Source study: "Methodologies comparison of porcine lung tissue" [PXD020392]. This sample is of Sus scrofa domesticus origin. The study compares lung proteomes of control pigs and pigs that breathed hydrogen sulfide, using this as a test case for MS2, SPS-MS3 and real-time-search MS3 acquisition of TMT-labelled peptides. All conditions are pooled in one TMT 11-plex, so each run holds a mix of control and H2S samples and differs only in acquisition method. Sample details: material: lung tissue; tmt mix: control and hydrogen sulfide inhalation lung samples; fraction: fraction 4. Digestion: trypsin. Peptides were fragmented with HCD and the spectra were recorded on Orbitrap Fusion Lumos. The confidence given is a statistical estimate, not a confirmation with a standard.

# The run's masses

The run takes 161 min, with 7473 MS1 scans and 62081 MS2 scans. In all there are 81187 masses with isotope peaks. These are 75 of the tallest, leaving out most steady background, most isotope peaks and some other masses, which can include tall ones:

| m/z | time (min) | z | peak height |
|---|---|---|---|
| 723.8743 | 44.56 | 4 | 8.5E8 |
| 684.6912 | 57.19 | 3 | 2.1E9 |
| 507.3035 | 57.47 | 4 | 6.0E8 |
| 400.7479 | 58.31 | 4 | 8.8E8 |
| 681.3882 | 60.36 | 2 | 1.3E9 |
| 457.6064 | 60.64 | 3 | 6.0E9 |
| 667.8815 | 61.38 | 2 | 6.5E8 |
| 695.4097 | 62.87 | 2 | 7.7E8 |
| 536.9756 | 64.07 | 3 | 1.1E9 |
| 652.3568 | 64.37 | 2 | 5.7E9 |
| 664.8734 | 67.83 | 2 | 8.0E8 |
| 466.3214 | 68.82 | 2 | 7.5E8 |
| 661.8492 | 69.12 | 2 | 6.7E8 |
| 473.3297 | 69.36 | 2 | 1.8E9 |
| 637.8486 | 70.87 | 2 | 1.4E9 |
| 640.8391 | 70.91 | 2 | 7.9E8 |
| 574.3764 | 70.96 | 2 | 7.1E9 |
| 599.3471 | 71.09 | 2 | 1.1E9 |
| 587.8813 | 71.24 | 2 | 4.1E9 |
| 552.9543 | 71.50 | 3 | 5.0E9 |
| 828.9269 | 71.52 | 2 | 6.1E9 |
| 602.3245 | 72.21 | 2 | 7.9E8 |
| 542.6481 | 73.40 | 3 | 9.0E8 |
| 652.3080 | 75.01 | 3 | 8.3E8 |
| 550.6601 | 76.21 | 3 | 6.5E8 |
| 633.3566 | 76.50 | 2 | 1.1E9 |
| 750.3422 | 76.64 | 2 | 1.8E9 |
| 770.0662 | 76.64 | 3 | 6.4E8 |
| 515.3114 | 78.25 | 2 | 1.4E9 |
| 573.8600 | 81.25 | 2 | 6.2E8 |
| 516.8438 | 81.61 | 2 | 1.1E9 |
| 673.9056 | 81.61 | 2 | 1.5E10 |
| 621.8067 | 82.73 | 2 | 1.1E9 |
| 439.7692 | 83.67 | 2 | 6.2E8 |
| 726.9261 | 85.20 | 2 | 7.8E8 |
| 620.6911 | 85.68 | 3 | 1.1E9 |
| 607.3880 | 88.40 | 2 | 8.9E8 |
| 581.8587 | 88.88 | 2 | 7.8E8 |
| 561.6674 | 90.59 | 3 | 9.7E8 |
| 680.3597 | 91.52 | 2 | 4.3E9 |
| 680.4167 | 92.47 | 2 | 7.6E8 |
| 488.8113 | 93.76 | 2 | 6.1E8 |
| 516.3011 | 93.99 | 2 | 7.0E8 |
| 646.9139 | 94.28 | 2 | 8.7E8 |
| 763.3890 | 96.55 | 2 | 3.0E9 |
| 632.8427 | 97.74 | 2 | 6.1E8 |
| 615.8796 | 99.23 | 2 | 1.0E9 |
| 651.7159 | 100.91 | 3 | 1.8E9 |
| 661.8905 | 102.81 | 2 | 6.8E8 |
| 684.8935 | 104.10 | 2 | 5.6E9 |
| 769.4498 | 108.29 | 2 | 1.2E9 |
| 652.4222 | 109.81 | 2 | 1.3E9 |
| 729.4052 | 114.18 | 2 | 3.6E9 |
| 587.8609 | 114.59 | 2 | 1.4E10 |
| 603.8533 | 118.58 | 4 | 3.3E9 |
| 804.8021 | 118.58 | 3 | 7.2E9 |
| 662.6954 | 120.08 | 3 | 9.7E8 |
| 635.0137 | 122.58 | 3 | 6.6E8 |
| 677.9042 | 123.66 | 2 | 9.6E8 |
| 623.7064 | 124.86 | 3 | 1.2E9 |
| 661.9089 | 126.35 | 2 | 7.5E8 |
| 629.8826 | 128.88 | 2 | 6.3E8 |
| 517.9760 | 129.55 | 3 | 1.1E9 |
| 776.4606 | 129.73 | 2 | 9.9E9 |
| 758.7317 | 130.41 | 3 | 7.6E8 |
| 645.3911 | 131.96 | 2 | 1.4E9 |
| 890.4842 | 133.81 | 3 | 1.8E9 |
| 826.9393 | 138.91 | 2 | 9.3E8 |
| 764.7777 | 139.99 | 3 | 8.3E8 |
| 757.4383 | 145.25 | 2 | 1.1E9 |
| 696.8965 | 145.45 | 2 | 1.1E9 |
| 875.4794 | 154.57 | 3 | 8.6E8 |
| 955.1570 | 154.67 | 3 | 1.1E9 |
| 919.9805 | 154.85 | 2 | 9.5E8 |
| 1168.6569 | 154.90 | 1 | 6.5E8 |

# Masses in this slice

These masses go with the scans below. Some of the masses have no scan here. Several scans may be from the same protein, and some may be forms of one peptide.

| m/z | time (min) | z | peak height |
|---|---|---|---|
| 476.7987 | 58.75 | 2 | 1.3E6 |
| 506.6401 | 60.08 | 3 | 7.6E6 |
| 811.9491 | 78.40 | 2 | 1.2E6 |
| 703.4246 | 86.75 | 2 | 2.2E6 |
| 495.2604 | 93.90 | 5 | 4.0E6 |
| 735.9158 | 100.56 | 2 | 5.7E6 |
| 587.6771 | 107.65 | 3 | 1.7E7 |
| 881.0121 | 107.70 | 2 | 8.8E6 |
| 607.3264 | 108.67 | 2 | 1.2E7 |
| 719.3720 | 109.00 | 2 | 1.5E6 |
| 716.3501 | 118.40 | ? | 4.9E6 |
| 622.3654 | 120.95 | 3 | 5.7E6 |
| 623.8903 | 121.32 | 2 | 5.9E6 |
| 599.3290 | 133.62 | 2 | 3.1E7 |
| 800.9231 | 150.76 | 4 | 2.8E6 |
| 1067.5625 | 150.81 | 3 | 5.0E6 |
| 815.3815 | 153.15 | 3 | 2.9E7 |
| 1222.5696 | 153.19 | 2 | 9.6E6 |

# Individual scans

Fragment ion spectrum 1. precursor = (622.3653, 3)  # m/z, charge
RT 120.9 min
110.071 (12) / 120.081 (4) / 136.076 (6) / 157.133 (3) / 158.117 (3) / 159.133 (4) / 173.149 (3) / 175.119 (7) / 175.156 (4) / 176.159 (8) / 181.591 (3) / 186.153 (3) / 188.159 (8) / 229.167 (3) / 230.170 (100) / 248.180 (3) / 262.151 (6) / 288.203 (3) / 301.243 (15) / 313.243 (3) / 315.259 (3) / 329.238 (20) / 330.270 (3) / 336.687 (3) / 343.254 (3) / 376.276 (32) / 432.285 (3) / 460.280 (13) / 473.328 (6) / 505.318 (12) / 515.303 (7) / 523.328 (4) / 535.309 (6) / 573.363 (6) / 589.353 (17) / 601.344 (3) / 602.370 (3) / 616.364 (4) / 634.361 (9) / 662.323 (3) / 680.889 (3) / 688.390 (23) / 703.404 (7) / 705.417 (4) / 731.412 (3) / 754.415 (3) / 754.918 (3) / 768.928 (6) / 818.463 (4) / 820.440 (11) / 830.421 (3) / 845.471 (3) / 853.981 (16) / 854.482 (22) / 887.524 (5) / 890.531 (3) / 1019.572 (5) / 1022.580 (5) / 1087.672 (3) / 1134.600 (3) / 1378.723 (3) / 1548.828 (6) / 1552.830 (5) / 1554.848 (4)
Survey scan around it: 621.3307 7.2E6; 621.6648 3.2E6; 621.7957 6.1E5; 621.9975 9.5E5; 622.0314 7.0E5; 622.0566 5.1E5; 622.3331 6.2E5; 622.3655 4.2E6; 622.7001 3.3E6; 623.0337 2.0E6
Peptide call: [TMT6plex]-VMLDK[TMT6plex]WEEK[TMT6plex]
Assignment confidence: 0.99
Next best: n/a
From: Cytochrome P450 4B1 (A0A8D0W4K3)
Fragment ions:
cleaved tag: 230.170
a1: 301.243
b1: 329.238
y1: 376.276
a2: 432.285
b2: 460.280
y2: 505.318
b5²⁺: 523.328
b3: 573.363
y5²⁺: 589.353
b6²⁺: 616.364
y3: 634.361
b7²⁺: 680.889
b4: 688.390
y7²⁺: 703.404
y8²⁺: 768.928
y4: 820.440

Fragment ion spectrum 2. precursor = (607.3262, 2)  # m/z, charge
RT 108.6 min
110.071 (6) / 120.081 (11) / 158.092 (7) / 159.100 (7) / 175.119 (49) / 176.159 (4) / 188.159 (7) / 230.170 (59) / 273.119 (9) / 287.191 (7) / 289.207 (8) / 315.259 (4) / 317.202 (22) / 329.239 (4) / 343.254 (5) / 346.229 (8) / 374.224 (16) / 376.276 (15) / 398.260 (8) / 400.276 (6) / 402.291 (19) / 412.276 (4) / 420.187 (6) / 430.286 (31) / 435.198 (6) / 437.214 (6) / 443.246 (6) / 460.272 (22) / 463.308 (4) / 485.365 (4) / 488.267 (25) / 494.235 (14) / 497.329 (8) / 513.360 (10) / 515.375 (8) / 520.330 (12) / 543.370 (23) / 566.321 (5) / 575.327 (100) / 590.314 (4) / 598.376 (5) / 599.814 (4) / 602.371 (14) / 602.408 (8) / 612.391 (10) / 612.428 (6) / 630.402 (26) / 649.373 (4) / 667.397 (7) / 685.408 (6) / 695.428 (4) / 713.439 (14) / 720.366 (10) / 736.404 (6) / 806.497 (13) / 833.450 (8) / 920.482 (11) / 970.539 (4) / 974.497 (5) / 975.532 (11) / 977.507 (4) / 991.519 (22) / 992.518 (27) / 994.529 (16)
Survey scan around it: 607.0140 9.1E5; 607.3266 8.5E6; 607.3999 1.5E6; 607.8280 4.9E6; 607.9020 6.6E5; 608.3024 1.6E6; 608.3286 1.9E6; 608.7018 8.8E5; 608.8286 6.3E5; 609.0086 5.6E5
Peptide call: [TMT6plex]-SIISM[Oxidation]FDR
Assignment confidence: 0.99
Next best: n/a
From: Programmed cell death protein 6 (PDCD6, A0A8D1IS48)
Fragment ions:
F immonium: 120.081
y1-NH3: 158.092
y1: 175.119
cleaved tag: 230.170
y2-NH3: 273.119
a1: 289.207
b1: 317.202
a2: 402.291
b2-H2O: 412.276
y3-NH3: 420.187
b2: 430.286
y3: 437.214
a3: 515.375
b3: 543.370
prec-CH4SO²⁺: 575.327
a4: 602.408
b4-H2O: 612.391
b4: 630.402
b5-CH4SO: 713.439
y6-CH4SO: 720.366
y7-CH4SO: 833.450
b7-CH4SO: 975.532

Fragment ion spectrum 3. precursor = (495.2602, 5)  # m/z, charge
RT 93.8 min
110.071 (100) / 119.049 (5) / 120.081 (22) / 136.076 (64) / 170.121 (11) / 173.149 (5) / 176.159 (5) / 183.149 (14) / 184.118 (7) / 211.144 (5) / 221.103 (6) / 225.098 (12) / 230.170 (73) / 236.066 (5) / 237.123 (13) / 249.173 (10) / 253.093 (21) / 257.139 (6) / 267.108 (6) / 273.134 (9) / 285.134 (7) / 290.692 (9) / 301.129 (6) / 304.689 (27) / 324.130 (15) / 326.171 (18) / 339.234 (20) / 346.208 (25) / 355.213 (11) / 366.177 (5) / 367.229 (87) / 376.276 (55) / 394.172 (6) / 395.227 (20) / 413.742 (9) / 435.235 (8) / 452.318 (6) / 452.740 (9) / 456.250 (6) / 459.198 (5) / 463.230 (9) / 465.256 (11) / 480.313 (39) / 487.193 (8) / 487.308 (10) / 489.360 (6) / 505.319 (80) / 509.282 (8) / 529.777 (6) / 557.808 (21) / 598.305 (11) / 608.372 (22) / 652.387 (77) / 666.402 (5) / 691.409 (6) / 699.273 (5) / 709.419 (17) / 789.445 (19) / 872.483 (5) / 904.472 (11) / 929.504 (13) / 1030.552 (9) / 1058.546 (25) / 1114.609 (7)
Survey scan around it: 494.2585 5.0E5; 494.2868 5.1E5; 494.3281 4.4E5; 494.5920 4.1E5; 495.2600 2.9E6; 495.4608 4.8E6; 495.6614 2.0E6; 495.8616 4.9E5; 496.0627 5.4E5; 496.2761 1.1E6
Peptide call: [TMT6plex]-HLQTYGEHYPLDHFEK[TMT6plex]
Assignment confidence: 0.99
Next best: n/a
From: 2-oxoisovalerate dehydrogenase subunit alpha (TMEM91, A0A8D1LSX8)
Fragment ions:
H immonium: 110.071
F immonium: 120.081
Y immonium: 136.076
int PL-CO: 183.149
b1²⁺: 184.118
int PL: 211.144
int DH-CO: 225.098
cleaved tag: 230.170
int DH: 253.093
int HF-CO: 257.139
int EH: 267.108
int HY-CO: 273.134
int HF: 285.134
int HY: 301.129
b3²⁺: 304.689
int GEH: 324.130
int PLD: 326.171
a1: 339.234
b4-H2O²⁺: 346.208
b4²⁺: 355.213
int LDH: 366.177
b1: 367.229
y1: 376.276
y4²⁺: 395.227
a2: 452.318
y5²⁺: 452.740
b6-H2O²⁺: 456.250
int PLDH: 463.230
b6²⁺: 465.256
b2: 480.313
int YGEH: 487.193
y2-H2O: 487.308
y2: 505.319
y6²⁺: 509.282
b7²⁺: 529.777
y7²⁺: 557.808
b8²⁺: 598.305
b3: 608.372
y3: 652.387
b4-H2O: 691.409
b4: 709.419
y4: 789.445
b5: 872.483
y5: 904.472
b6: 929.504
a7: 1030.552
b7: 1058.546
y7: 1114.609

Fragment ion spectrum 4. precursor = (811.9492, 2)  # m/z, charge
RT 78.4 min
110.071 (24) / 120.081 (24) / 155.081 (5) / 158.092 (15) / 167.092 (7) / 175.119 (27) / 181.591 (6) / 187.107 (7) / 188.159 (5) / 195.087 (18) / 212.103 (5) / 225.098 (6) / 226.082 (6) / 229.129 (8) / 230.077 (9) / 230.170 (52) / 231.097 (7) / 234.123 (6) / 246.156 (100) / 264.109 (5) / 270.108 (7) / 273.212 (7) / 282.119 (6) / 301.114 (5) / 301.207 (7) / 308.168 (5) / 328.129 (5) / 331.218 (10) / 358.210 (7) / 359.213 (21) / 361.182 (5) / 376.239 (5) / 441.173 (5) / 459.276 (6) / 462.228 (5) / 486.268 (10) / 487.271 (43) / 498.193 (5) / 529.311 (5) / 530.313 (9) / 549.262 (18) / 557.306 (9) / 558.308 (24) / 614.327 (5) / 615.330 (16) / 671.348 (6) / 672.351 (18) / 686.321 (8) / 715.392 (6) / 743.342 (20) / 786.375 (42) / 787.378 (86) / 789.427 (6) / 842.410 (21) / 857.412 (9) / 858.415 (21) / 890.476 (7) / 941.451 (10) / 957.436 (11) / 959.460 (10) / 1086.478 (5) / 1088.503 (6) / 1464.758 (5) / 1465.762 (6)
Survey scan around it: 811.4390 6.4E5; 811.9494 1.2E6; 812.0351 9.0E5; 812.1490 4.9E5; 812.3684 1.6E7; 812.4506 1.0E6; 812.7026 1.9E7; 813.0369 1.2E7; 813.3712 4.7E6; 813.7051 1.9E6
Peptide call: [TMT6plex]-ATTGTQTLLSSGTR
Assignment confidence: 0.85
Next best: [TMT6plex]-EGAAGPGGPRAAVQR (prob. 0.10)
More than one peptide fits the precursor and some of the fragments.
From: SURP and G-patch domain containing 2 (SUGP2, A0A4X1U3V1)
Fragment ions (best match):
y1-NH3: 158.092
y1: 175.119
cleaved tag: 230.170
a1: 273.212
b1: 301.207
y7-H2O²⁺: 358.210
b6: 789.427
b7: 890.476
Likely interfering peptide: [TMT6plex]-EQAGGDATENFEDVGHSTDAR/3 at m/z 812.37, with y2 246.156, y3 361.182, y4 462.228, b2 487.271, y5 549.262, b3 558.308, b4 615.330, b5 672.351, y6 686.321, y7 743.342, b6 787.378, y8 842.410, b7 858.415, y9 957.436, b8 959.460, y10 1086.478, b9 1088.503

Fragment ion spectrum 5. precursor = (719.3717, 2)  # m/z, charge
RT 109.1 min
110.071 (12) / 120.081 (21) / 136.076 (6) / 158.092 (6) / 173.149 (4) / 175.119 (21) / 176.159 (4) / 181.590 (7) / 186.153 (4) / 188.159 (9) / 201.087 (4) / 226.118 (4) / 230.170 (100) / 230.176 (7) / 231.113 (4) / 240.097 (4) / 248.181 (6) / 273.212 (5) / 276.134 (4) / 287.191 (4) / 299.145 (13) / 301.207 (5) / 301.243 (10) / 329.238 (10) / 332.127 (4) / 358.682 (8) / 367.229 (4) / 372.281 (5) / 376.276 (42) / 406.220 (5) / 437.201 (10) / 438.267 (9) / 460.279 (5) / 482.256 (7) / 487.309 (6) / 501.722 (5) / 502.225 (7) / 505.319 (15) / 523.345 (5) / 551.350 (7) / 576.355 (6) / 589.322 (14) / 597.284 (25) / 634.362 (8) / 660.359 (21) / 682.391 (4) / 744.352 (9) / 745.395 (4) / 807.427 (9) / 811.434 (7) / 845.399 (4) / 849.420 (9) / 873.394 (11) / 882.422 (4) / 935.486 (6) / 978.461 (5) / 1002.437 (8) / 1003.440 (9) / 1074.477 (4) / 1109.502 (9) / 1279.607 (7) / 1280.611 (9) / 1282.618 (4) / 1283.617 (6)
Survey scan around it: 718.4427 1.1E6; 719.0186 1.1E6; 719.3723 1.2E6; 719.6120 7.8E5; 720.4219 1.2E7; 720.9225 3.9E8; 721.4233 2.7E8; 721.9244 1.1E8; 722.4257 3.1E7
Peptide call: [TMT6plex]-VMEAFQQAER
Assignment confidence: 0.99
Next best: n/a
From: 2-oxoisovalerate dehydrogenase subunit alpha (TMEM91, A0A8D1LSX8)
Fragment ions:
F immonium: 120.081
y1-NH3: 158.092
y1: 175.119
cleaved tag: 230.170
a1: 301.243
b1: 329.238
int MEA: 332.127
b2: 460.279
b3: 589.322
b4: 660.359
b5: 807.427
y7: 849.420
b6: 935.486
y8: 978.461
y9: 1109.502
Likely interfering peptide: [TMT6plex]-HDDFEEAFTAQEEK[TMT6plex]/3 at m/z 718.69, with y1 376.276, b2 482.256, y2 505.319, b3 597.284, y3 634.362, b4 744.352, b5 873.394, b6 1002.437

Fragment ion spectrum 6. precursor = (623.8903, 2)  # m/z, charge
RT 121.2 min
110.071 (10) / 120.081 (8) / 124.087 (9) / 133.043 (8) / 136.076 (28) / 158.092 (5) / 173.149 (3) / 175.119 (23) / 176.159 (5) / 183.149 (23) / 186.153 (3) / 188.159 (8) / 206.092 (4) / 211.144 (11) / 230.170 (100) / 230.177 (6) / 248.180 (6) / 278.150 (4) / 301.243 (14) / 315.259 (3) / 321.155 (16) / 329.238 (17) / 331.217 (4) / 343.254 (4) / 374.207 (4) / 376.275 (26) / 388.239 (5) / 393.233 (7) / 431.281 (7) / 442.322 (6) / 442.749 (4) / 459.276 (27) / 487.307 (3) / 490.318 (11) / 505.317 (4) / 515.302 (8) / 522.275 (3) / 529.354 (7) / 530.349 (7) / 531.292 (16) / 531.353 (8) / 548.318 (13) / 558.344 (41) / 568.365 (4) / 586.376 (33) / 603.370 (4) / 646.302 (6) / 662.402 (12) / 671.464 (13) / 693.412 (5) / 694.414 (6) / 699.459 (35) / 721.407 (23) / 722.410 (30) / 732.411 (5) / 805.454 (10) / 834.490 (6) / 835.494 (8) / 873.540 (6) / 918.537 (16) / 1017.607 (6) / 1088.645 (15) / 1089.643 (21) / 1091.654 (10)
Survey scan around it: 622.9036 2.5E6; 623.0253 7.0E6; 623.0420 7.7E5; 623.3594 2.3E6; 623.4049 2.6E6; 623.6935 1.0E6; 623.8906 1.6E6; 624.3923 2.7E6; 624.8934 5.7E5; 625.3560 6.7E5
Peptide call: [TMT6plex]-VISGIPIYR
Assignment confidence: 0.99
Next best: n/a
From: 2-oxoisovalerate dehydrogenase subunit alpha (TMEM91, A0A8D1LSX8)
Fragment ions:
Y immonium: 136.076
y1-NH3: 158.092
y1: 175.119
cleaved tag: 230.170
a1: 301.243
y2-NH3: 321.155
b1: 329.238
int PIY: 374.207
b2: 442.322
b3: 529.354
y4-NH3: 531.292
y4: 548.318
b4-H2O: 568.365
b4: 586.376
a5: 671.464
b5: 699.459
y7: 805.454
y8: 918.537

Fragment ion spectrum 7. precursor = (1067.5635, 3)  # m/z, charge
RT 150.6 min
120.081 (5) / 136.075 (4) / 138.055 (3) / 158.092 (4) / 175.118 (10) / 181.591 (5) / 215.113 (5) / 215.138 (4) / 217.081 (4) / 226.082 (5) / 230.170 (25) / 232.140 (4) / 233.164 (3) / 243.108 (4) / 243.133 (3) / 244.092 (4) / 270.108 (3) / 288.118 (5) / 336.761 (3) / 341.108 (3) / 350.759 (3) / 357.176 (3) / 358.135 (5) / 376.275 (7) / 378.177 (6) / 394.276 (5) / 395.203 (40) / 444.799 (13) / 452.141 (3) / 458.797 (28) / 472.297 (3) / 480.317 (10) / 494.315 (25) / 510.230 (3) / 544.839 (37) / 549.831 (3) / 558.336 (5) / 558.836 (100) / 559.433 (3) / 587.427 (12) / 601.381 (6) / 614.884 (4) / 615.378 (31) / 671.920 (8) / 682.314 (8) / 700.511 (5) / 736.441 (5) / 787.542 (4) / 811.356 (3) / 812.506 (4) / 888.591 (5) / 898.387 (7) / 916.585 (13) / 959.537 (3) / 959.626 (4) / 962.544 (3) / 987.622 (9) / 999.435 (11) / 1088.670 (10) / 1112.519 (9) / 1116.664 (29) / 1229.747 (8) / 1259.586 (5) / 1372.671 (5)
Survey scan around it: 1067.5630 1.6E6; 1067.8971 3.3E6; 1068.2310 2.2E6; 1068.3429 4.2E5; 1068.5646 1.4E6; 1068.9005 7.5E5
Peptide call: [TMT6plex]-K[TMT6plex]LSEAEILENQDLFLTSEATDYGR
Assignment confidence: 0.99
Next best: n/a
From: Reticulocalbin-2 (RCN2, A0A4X1TWE4)
Fragment ions:
F immonium: 120.081
Y immonium: 136.075
y1-NH3: 158.092
y1: 175.118
y2-NH3: 215.113
int LT: 215.138
int SE: 217.081
int EN-H2O: 226.082
cleaved tag: 230.170
y2: 232.140
int NQ: 243.108
int EI: 243.133
int EN: 244.092
int SEA-H2O: 270.108
int SEA: 288.118
b2²⁺: 350.759
int LEN: 357.176
int NQD: 358.135
y3-NH3: 378.177
b3²⁺: 394.276
y3: 395.203
b4²⁺: 458.797
b5²⁺: 494.315
y4: 510.230
b6-H2O²⁺: 549.831
b6²⁺: 558.836
a1: 559.433
b1: 587.427
b7²⁺: 615.378
b8²⁺: 671.920
y6: 682.314
b2: 700.511
b9²⁺: 736.441
b3: 787.542
y7: 811.356
a4: 888.591
y8: 898.387
b4: 916.585
a5: 959.626
b13-H2O²⁺: 962.544
b5: 987.622
y9: 999.435
a6: 1088.670
y10: 1112.519
b6: 1116.664
b7: 1229.747
y11: 1259.586
y12: 1372.671

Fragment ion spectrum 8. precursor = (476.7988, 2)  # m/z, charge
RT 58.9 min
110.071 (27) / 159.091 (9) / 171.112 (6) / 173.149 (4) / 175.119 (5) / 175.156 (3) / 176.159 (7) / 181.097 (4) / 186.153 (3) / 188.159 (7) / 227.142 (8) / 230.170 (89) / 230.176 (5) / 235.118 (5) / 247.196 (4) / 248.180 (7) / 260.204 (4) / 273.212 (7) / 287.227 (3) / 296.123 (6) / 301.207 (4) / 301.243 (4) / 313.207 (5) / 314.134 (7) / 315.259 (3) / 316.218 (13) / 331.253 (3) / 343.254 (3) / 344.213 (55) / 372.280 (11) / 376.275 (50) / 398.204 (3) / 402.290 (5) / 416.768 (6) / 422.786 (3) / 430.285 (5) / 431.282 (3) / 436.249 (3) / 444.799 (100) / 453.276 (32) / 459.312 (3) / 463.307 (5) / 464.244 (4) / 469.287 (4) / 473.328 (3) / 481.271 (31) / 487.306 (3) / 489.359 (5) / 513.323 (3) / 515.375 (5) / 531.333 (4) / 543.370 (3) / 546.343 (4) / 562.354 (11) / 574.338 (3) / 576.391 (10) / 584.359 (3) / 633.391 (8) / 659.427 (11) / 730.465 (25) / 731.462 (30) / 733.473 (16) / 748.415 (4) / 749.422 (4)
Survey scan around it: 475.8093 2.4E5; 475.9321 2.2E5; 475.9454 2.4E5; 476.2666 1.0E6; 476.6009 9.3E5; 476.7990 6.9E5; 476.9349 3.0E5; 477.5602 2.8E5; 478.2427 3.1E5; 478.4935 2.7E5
Peptide call: no confident match

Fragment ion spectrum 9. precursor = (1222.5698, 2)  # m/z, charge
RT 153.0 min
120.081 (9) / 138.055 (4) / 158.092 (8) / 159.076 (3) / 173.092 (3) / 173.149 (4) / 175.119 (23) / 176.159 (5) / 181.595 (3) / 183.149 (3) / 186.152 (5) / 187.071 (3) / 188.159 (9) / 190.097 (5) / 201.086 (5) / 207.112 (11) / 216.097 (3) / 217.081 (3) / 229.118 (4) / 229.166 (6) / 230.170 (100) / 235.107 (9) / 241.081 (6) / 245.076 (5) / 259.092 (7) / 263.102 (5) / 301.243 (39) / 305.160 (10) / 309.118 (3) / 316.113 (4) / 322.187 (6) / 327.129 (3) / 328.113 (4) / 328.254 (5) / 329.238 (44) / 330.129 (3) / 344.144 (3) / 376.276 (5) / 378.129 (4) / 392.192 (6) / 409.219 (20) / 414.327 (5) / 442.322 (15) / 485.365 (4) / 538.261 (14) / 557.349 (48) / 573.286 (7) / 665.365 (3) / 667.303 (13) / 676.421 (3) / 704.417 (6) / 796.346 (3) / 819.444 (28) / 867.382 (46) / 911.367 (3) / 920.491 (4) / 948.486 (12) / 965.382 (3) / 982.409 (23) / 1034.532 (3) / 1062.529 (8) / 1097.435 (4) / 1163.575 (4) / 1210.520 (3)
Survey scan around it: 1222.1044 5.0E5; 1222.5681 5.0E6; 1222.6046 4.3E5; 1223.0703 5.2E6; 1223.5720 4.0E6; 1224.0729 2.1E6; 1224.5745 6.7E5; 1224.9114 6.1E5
Peptide call: [TMT6plex]-VIDFDENTALDDAEEESFR
Assignment confidence: 0.99
Next best: n/a
From: Reticulocalbin-2 (RCN2, A0A4X1TWE4)
Fragment ions:
F immonium: 120.081
y1-NH3: 158.092
int DA-CO: 159.076
int TA: 173.092
y1: 175.119
int DA: 187.071
int AE: 201.086
int SF-CO: 207.112
int NT: 216.097
int ES: 217.081
int ID: 229.118
cleaved tag: 230.170
int SF: 235.107
int EE-H2O: 241.081
int DE: 245.076
int EE: 259.092
int DF: 263.102
a1: 301.243
y2-NH3: 305.160
int DAE: 316.113
y2: 322.187
b1: 329.238
int AEE: 330.129
int LDD: 344.144
int DFD: 378.129
y3-NH3: 392.192
y3: 409.219
a2: 414.327
b2: 442.322
y4: 538.261
b3: 557.349
y5: 667.303
a4: 676.421
b4: 704.417
y6: 796.346
b5: 819.444
y7: 867.382
a6: 920.491
b6: 948.486
y8-NH3: 965.382
y8: 982.409
a7: 1034.532
b7: 1062.529
y9: 1097.435
b8: 1163.575
y10: 1210.520

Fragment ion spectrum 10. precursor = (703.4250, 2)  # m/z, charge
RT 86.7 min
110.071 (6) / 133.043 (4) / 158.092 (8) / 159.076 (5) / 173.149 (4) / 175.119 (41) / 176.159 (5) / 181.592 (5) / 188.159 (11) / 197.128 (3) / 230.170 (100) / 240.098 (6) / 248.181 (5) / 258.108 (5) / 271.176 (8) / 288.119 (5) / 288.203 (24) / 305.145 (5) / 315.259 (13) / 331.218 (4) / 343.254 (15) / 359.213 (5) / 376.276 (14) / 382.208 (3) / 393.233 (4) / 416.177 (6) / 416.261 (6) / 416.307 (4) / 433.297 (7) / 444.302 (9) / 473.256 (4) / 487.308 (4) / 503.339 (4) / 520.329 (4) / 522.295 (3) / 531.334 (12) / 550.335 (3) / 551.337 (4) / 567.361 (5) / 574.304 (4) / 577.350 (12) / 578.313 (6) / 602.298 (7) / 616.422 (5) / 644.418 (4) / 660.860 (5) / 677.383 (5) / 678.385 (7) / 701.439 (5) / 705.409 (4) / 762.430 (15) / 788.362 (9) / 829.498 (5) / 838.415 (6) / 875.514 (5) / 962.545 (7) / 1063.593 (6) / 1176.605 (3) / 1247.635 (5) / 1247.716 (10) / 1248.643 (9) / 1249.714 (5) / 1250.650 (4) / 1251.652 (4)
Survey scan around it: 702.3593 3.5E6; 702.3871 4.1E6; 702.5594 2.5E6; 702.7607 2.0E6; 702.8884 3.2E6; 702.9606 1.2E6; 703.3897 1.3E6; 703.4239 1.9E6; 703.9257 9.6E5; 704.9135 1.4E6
Peptide call: [TMT6plex]-LTSLGQGSGK[TMT6plex]
Assignment confidence: 0.99
Next best: n/a
From: Cytochrome P450 4B1 (A0A8D0W4K3)
Fragment ions:
cleaved tag: 230.170
a1: 315.259
b1: 343.254
y1: 376.276
a2: 416.307
y2: 433.297
b2: 444.302
a3: 503.339
y3: 520.329
b3: 531.334
y4: 577.350
a4: 616.422
b4: 644.418
b5: 701.439
y5: 705.409
y6: 762.430
b6: 829.498
y7: 875.514
y8: 962.545
y9: 1063.593

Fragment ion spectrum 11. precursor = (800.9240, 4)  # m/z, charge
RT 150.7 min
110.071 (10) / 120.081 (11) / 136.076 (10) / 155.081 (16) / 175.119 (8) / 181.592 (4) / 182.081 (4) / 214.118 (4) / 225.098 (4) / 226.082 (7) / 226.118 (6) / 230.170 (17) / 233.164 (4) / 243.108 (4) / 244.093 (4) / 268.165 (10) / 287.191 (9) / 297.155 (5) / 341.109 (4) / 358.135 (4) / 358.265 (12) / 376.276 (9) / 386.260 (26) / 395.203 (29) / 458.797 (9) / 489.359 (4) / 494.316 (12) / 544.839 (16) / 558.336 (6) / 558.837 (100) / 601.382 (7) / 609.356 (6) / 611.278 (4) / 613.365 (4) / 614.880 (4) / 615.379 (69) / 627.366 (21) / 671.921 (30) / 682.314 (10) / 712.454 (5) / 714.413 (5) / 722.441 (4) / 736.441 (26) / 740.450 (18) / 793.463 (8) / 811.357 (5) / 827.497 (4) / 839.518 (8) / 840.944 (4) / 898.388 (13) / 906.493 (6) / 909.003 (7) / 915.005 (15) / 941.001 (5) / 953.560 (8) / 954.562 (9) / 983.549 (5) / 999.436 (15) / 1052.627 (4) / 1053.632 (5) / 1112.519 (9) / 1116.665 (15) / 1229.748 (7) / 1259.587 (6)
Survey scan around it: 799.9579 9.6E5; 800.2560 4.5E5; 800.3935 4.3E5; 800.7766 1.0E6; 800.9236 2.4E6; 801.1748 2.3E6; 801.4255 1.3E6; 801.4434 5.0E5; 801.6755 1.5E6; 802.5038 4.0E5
The same neutral mass as scan 7, in a different charge state and at about the same time. Shared peaks include that scan's y1, y3, y6, y7, y8, y9, y10 and y11.
Peptide call: [TMT6plex]-K[TMT6plex]LSEAEILENQDLFLTSEATDYGR
Assignment confidence: 0.99
Next best: n/a
From: Reticulocalbin-2 (RCN2, A0A4X1TWE4)
Fragment ions:
F immonium: 120.081
Y immonium: 136.076
y1: 175.119
int EN-H2O: 226.082
cleaved tag: 230.170
int NQ: 243.108
int EN: 244.093
int NQD: 358.135
y3: 395.203
b4²⁺: 458.797
b5²⁺: 494.316
b6²⁺: 558.837
y5: 611.278
b7²⁺: 615.379
b8²⁺: 671.921
y6: 682.314
b9²⁺: 736.441
b10²⁺: 793.463
y7: 811.357
y8: 898.388
b12-NH3²⁺: 906.493
b12²⁺: 915.005
y9: 999.436
y10: 1112.519
b6: 1116.665
b7: 1229.748
y11: 1259.587

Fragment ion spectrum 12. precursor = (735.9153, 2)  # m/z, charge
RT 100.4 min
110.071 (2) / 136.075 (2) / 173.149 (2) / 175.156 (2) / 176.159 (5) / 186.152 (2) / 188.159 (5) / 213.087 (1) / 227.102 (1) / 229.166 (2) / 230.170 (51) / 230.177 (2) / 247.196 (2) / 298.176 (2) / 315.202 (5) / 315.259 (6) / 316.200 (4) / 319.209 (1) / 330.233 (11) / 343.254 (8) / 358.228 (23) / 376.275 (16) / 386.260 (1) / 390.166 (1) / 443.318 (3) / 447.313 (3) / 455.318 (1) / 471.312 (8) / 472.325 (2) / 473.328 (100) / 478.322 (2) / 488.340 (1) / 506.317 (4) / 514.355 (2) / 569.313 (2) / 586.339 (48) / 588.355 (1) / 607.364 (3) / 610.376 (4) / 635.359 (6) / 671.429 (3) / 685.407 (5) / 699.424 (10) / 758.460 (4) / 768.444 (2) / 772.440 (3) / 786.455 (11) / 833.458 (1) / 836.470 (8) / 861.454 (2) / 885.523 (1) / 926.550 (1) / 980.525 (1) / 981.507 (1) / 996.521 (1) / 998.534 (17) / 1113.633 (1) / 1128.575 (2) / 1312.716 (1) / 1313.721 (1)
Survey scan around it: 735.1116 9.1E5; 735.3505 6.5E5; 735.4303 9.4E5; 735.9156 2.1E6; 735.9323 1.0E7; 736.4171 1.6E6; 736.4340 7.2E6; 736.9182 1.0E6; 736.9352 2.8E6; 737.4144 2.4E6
Peptide call: [TMT6plex]-LQDTSSYAK[TMT6plex]
Assignment confidence: 0.60
Next best: [TMT6plex]-IYEPEYAK[TMT6plex] (prob. 0.15); something unlisted (prob. 0.25)
More than one peptide fits the precursor and some of the fragments.
Fragment ions (best match):
Y immonium: 136.075
cleaved tag: 230.170
a1: 315.259
b1: 343.254
y1: 376.275
a2: 443.318
y2: 447.313
b2: 471.312
b3-NH3: 569.313
b3: 586.339
y3: 610.376
a6: 833.458
b6: 861.454
y8: 1128.575

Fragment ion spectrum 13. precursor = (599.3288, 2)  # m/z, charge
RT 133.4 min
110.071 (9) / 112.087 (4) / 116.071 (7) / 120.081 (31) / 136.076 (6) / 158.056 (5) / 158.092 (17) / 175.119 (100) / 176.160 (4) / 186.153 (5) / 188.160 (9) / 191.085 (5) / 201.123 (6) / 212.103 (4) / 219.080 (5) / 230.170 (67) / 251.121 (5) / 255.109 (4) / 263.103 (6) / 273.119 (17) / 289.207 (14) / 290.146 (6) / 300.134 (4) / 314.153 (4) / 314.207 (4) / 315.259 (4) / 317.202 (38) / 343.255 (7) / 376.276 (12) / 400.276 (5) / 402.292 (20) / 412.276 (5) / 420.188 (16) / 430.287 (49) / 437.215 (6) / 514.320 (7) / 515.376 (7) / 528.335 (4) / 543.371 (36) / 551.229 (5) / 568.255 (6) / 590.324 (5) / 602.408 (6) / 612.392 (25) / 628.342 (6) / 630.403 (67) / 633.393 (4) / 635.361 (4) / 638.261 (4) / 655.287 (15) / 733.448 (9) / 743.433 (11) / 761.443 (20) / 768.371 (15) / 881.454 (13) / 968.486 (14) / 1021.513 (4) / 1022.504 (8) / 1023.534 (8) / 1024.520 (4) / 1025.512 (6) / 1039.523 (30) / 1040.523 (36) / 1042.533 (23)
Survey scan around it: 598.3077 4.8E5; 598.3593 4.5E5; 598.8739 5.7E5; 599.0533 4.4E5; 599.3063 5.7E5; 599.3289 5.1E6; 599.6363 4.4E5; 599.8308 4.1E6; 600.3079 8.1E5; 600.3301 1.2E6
Against scan 2, the neutral mass is about 15.99 Da lighter. Recurring here: scan 2's b1, b2, b3, b4, y1 and y3.
Peptide call: [TMT6plex]-SIISMFDR
Assignment confidence: 0.99
Next best: n/a
From: Programmed cell death protein 6 (PDCD6, A0A8D1IS48)
Fragment ions:
R-NH3 immonium: 112.087
F immonium: 120.081
y1-NH3: 158.092
y1: 175.119
int SM-CO: 191.085
int IS: 201.123
int SM: 219.080
cleaved tag: 230.170
int FD: 263.103
y2-NH3: 273.119
a1: 289.207
y2: 290.146
int IIS: 314.207
b1: 317.202
a2: 402.292
b2-H2O: 412.276
y3-NH3: 420.188
b2: 430.287
y3: 437.215
a3: 515.376
b3: 543.371
y4-NH3: 551.229
y4: 568.255
prec-H2O²⁺: 590.324
a4: 602.408
b4-H2O: 612.392
b4: 630.403
y5-NH3: 638.261
y5: 655.287
a5: 733.448
b5-H2O: 743.433
b5: 761.443
y6: 768.371
y7: 881.454
b7: 1023.534

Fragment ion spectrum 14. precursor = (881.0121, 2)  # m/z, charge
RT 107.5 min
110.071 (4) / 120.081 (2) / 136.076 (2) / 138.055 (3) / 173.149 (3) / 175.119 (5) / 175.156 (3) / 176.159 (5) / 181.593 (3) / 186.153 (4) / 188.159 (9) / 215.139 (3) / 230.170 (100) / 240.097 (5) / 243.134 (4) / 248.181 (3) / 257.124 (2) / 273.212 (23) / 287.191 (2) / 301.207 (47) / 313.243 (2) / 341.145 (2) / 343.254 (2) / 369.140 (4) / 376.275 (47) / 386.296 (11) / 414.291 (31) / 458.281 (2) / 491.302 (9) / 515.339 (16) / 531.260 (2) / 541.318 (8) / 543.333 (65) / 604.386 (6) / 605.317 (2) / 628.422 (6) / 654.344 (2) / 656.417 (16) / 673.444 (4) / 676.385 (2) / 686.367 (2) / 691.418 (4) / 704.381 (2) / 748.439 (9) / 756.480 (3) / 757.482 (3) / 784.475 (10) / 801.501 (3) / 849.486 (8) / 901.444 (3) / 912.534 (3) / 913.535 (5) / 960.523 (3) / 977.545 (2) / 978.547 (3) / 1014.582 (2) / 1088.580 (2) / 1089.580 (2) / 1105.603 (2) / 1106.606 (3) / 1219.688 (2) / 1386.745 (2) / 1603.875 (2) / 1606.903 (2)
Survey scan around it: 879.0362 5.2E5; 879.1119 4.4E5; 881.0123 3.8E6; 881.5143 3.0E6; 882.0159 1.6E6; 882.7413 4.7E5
Peptide call: [TMT6plex]-ALEIQQTGSLDK[TMT6plex]
Assignment confidence: 0.99
Next best: n/a
From: Cytochrome P450 4B1 (A0A8D0W4K3)
Fragment ions:
int LE-CO: 215.139
cleaved tag: 230.170
int LE: 243.134
int QQ: 257.124
a1: 273.212
b1: 301.207
y1: 376.275
a2: 386.296
b2: 414.291
y2: 491.302
a3: 515.339
b3: 543.333
y3: 604.386
a4: 628.422
b4: 656.417
y4: 691.418
y5: 748.439
a5: 756.480
b5: 784.475
y6: 849.486
b6: 912.534
y7-NH3: 960.523
y7: 977.545
y8-NH3: 1088.580
y8-NH3 isotope: 1089.580
y8: 1105.603

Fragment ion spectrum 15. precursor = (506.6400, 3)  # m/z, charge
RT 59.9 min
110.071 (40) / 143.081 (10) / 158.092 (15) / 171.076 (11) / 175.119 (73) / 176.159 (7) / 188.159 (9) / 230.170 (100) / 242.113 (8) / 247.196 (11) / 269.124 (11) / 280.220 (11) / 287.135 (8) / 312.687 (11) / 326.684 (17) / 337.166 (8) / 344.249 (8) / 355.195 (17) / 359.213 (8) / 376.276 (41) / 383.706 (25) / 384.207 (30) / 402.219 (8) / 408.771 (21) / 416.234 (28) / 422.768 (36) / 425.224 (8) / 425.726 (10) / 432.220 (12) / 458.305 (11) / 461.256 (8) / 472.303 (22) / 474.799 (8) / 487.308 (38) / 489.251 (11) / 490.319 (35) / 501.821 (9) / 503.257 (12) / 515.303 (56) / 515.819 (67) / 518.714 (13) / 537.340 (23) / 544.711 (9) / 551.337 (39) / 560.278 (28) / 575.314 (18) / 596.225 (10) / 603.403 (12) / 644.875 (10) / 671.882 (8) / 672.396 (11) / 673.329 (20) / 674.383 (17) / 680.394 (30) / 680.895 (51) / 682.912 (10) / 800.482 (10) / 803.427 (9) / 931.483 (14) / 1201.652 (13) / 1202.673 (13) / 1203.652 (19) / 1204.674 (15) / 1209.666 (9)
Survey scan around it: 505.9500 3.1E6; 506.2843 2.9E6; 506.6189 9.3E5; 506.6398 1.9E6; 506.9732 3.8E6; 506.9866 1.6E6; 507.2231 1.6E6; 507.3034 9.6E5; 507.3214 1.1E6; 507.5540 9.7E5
Peptide call: [TMT6plex]-K[TMT6plex]QEVSAIER
Assignment confidence: 0.99
Next best: n/a
From: Family with sequence similarity 114 member A2 (FAM114A2, A0A8D1E328)
Fragment ions:
y1-NH3: 158.092
y1: 175.119
cleaved tag: 230.170
y2-NH3: 287.135
y7²⁺: 402.219
b3²⁺: 422.768
b4²⁺: 472.303
b5²⁺: 515.819
b6²⁺: 551.337
y5: 575.314
b8²⁺: 672.396
y6: 674.383
y7: 803.427
y8: 931.483

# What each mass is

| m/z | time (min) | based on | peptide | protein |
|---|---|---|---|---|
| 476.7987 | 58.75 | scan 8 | not assigned | - |
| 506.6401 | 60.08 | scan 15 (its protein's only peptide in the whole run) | [TMT6plex]-K[TMT6plex]QEVSAIER | FAM114A2 (rests on one peptide) |
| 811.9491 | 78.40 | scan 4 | [TMT6plex]-ATTGTQTLLSSGTR | SUGP2 |
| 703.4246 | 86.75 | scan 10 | [TMT6plex]-LTSLGQGSGK[TMT6plex] | Cytochrome P450 4B1 (A0A8D0W4K3) |
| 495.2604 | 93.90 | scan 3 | [TMT6plex]-HLQTYGEHYPLDHFEK[TMT6plex] | TMEM91 |
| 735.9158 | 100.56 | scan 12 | [TMT6plex]-LQDTSSYAK[TMT6plex] (uncertain) | - |
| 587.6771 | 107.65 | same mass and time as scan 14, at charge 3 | [TMT6plex]-ALEIQQTGSLDK[TMT6plex] | Cytochrome P450 4B1 (A0A8D0W4K3) |
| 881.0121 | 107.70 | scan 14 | [TMT6plex]-ALEIQQTGSLDK[TMT6plex] | Cytochrome P450 4B1 (A0A8D0W4K3) |
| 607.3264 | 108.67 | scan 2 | [TMT6plex]-SIISM[Oxidation]FDR | PDCD6 |
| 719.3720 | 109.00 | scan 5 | [TMT6plex]-VMEAFQQAER | TMEM91 |
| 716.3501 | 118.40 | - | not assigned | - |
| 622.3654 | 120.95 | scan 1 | [TMT6plex]-VMLDK[TMT6plex]WEEK[TMT6plex] | Cytochrome P450 4B1 (A0A8D0W4K3) |
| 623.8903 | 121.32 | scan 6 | [TMT6plex]-VISGIPIYR | TMEM91 |
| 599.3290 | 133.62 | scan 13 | [TMT6plex]-SIISMFDR | PDCD6 |
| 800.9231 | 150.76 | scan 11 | [TMT6plex]-K[TMT6plex]LSEAEILENQDLFLTSEATDYGR | RCN2 |
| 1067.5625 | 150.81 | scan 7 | [TMT6plex]-K[TMT6plex]LSEAEILENQDLFLTSEATDYGR | RCN2 |
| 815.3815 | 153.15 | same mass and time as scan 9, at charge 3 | [TMT6plex]-VIDFDENTALDDAEEESFR | RCN2 |
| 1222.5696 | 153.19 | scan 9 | [TMT6plex]-VIDFDENTALDDAEEESFR | RCN2 |

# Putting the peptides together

- Scans 1, 10 and 14: 3 peptides of Cytochrome P450 4B1 (A0A8D0W4K3). These scans cover residues 58-69, 163-171 and 503-512 of its 512 residues.
- Scans 3, 5 and 6: 3 peptides of 2-oxoisovalerate dehydrogenase subunit alpha (TMEM91, A0A8D1LSX8). These scans cover residues 189-197, 507-516 and 547-562 of its 562 residues.
- Scans 7, 9 and 11: 2 peptides of Reticulocalbin-2 (RCN2, A0A4X1TWE4). These scans cover residues 130-148 and 282-305 of its 317 residues.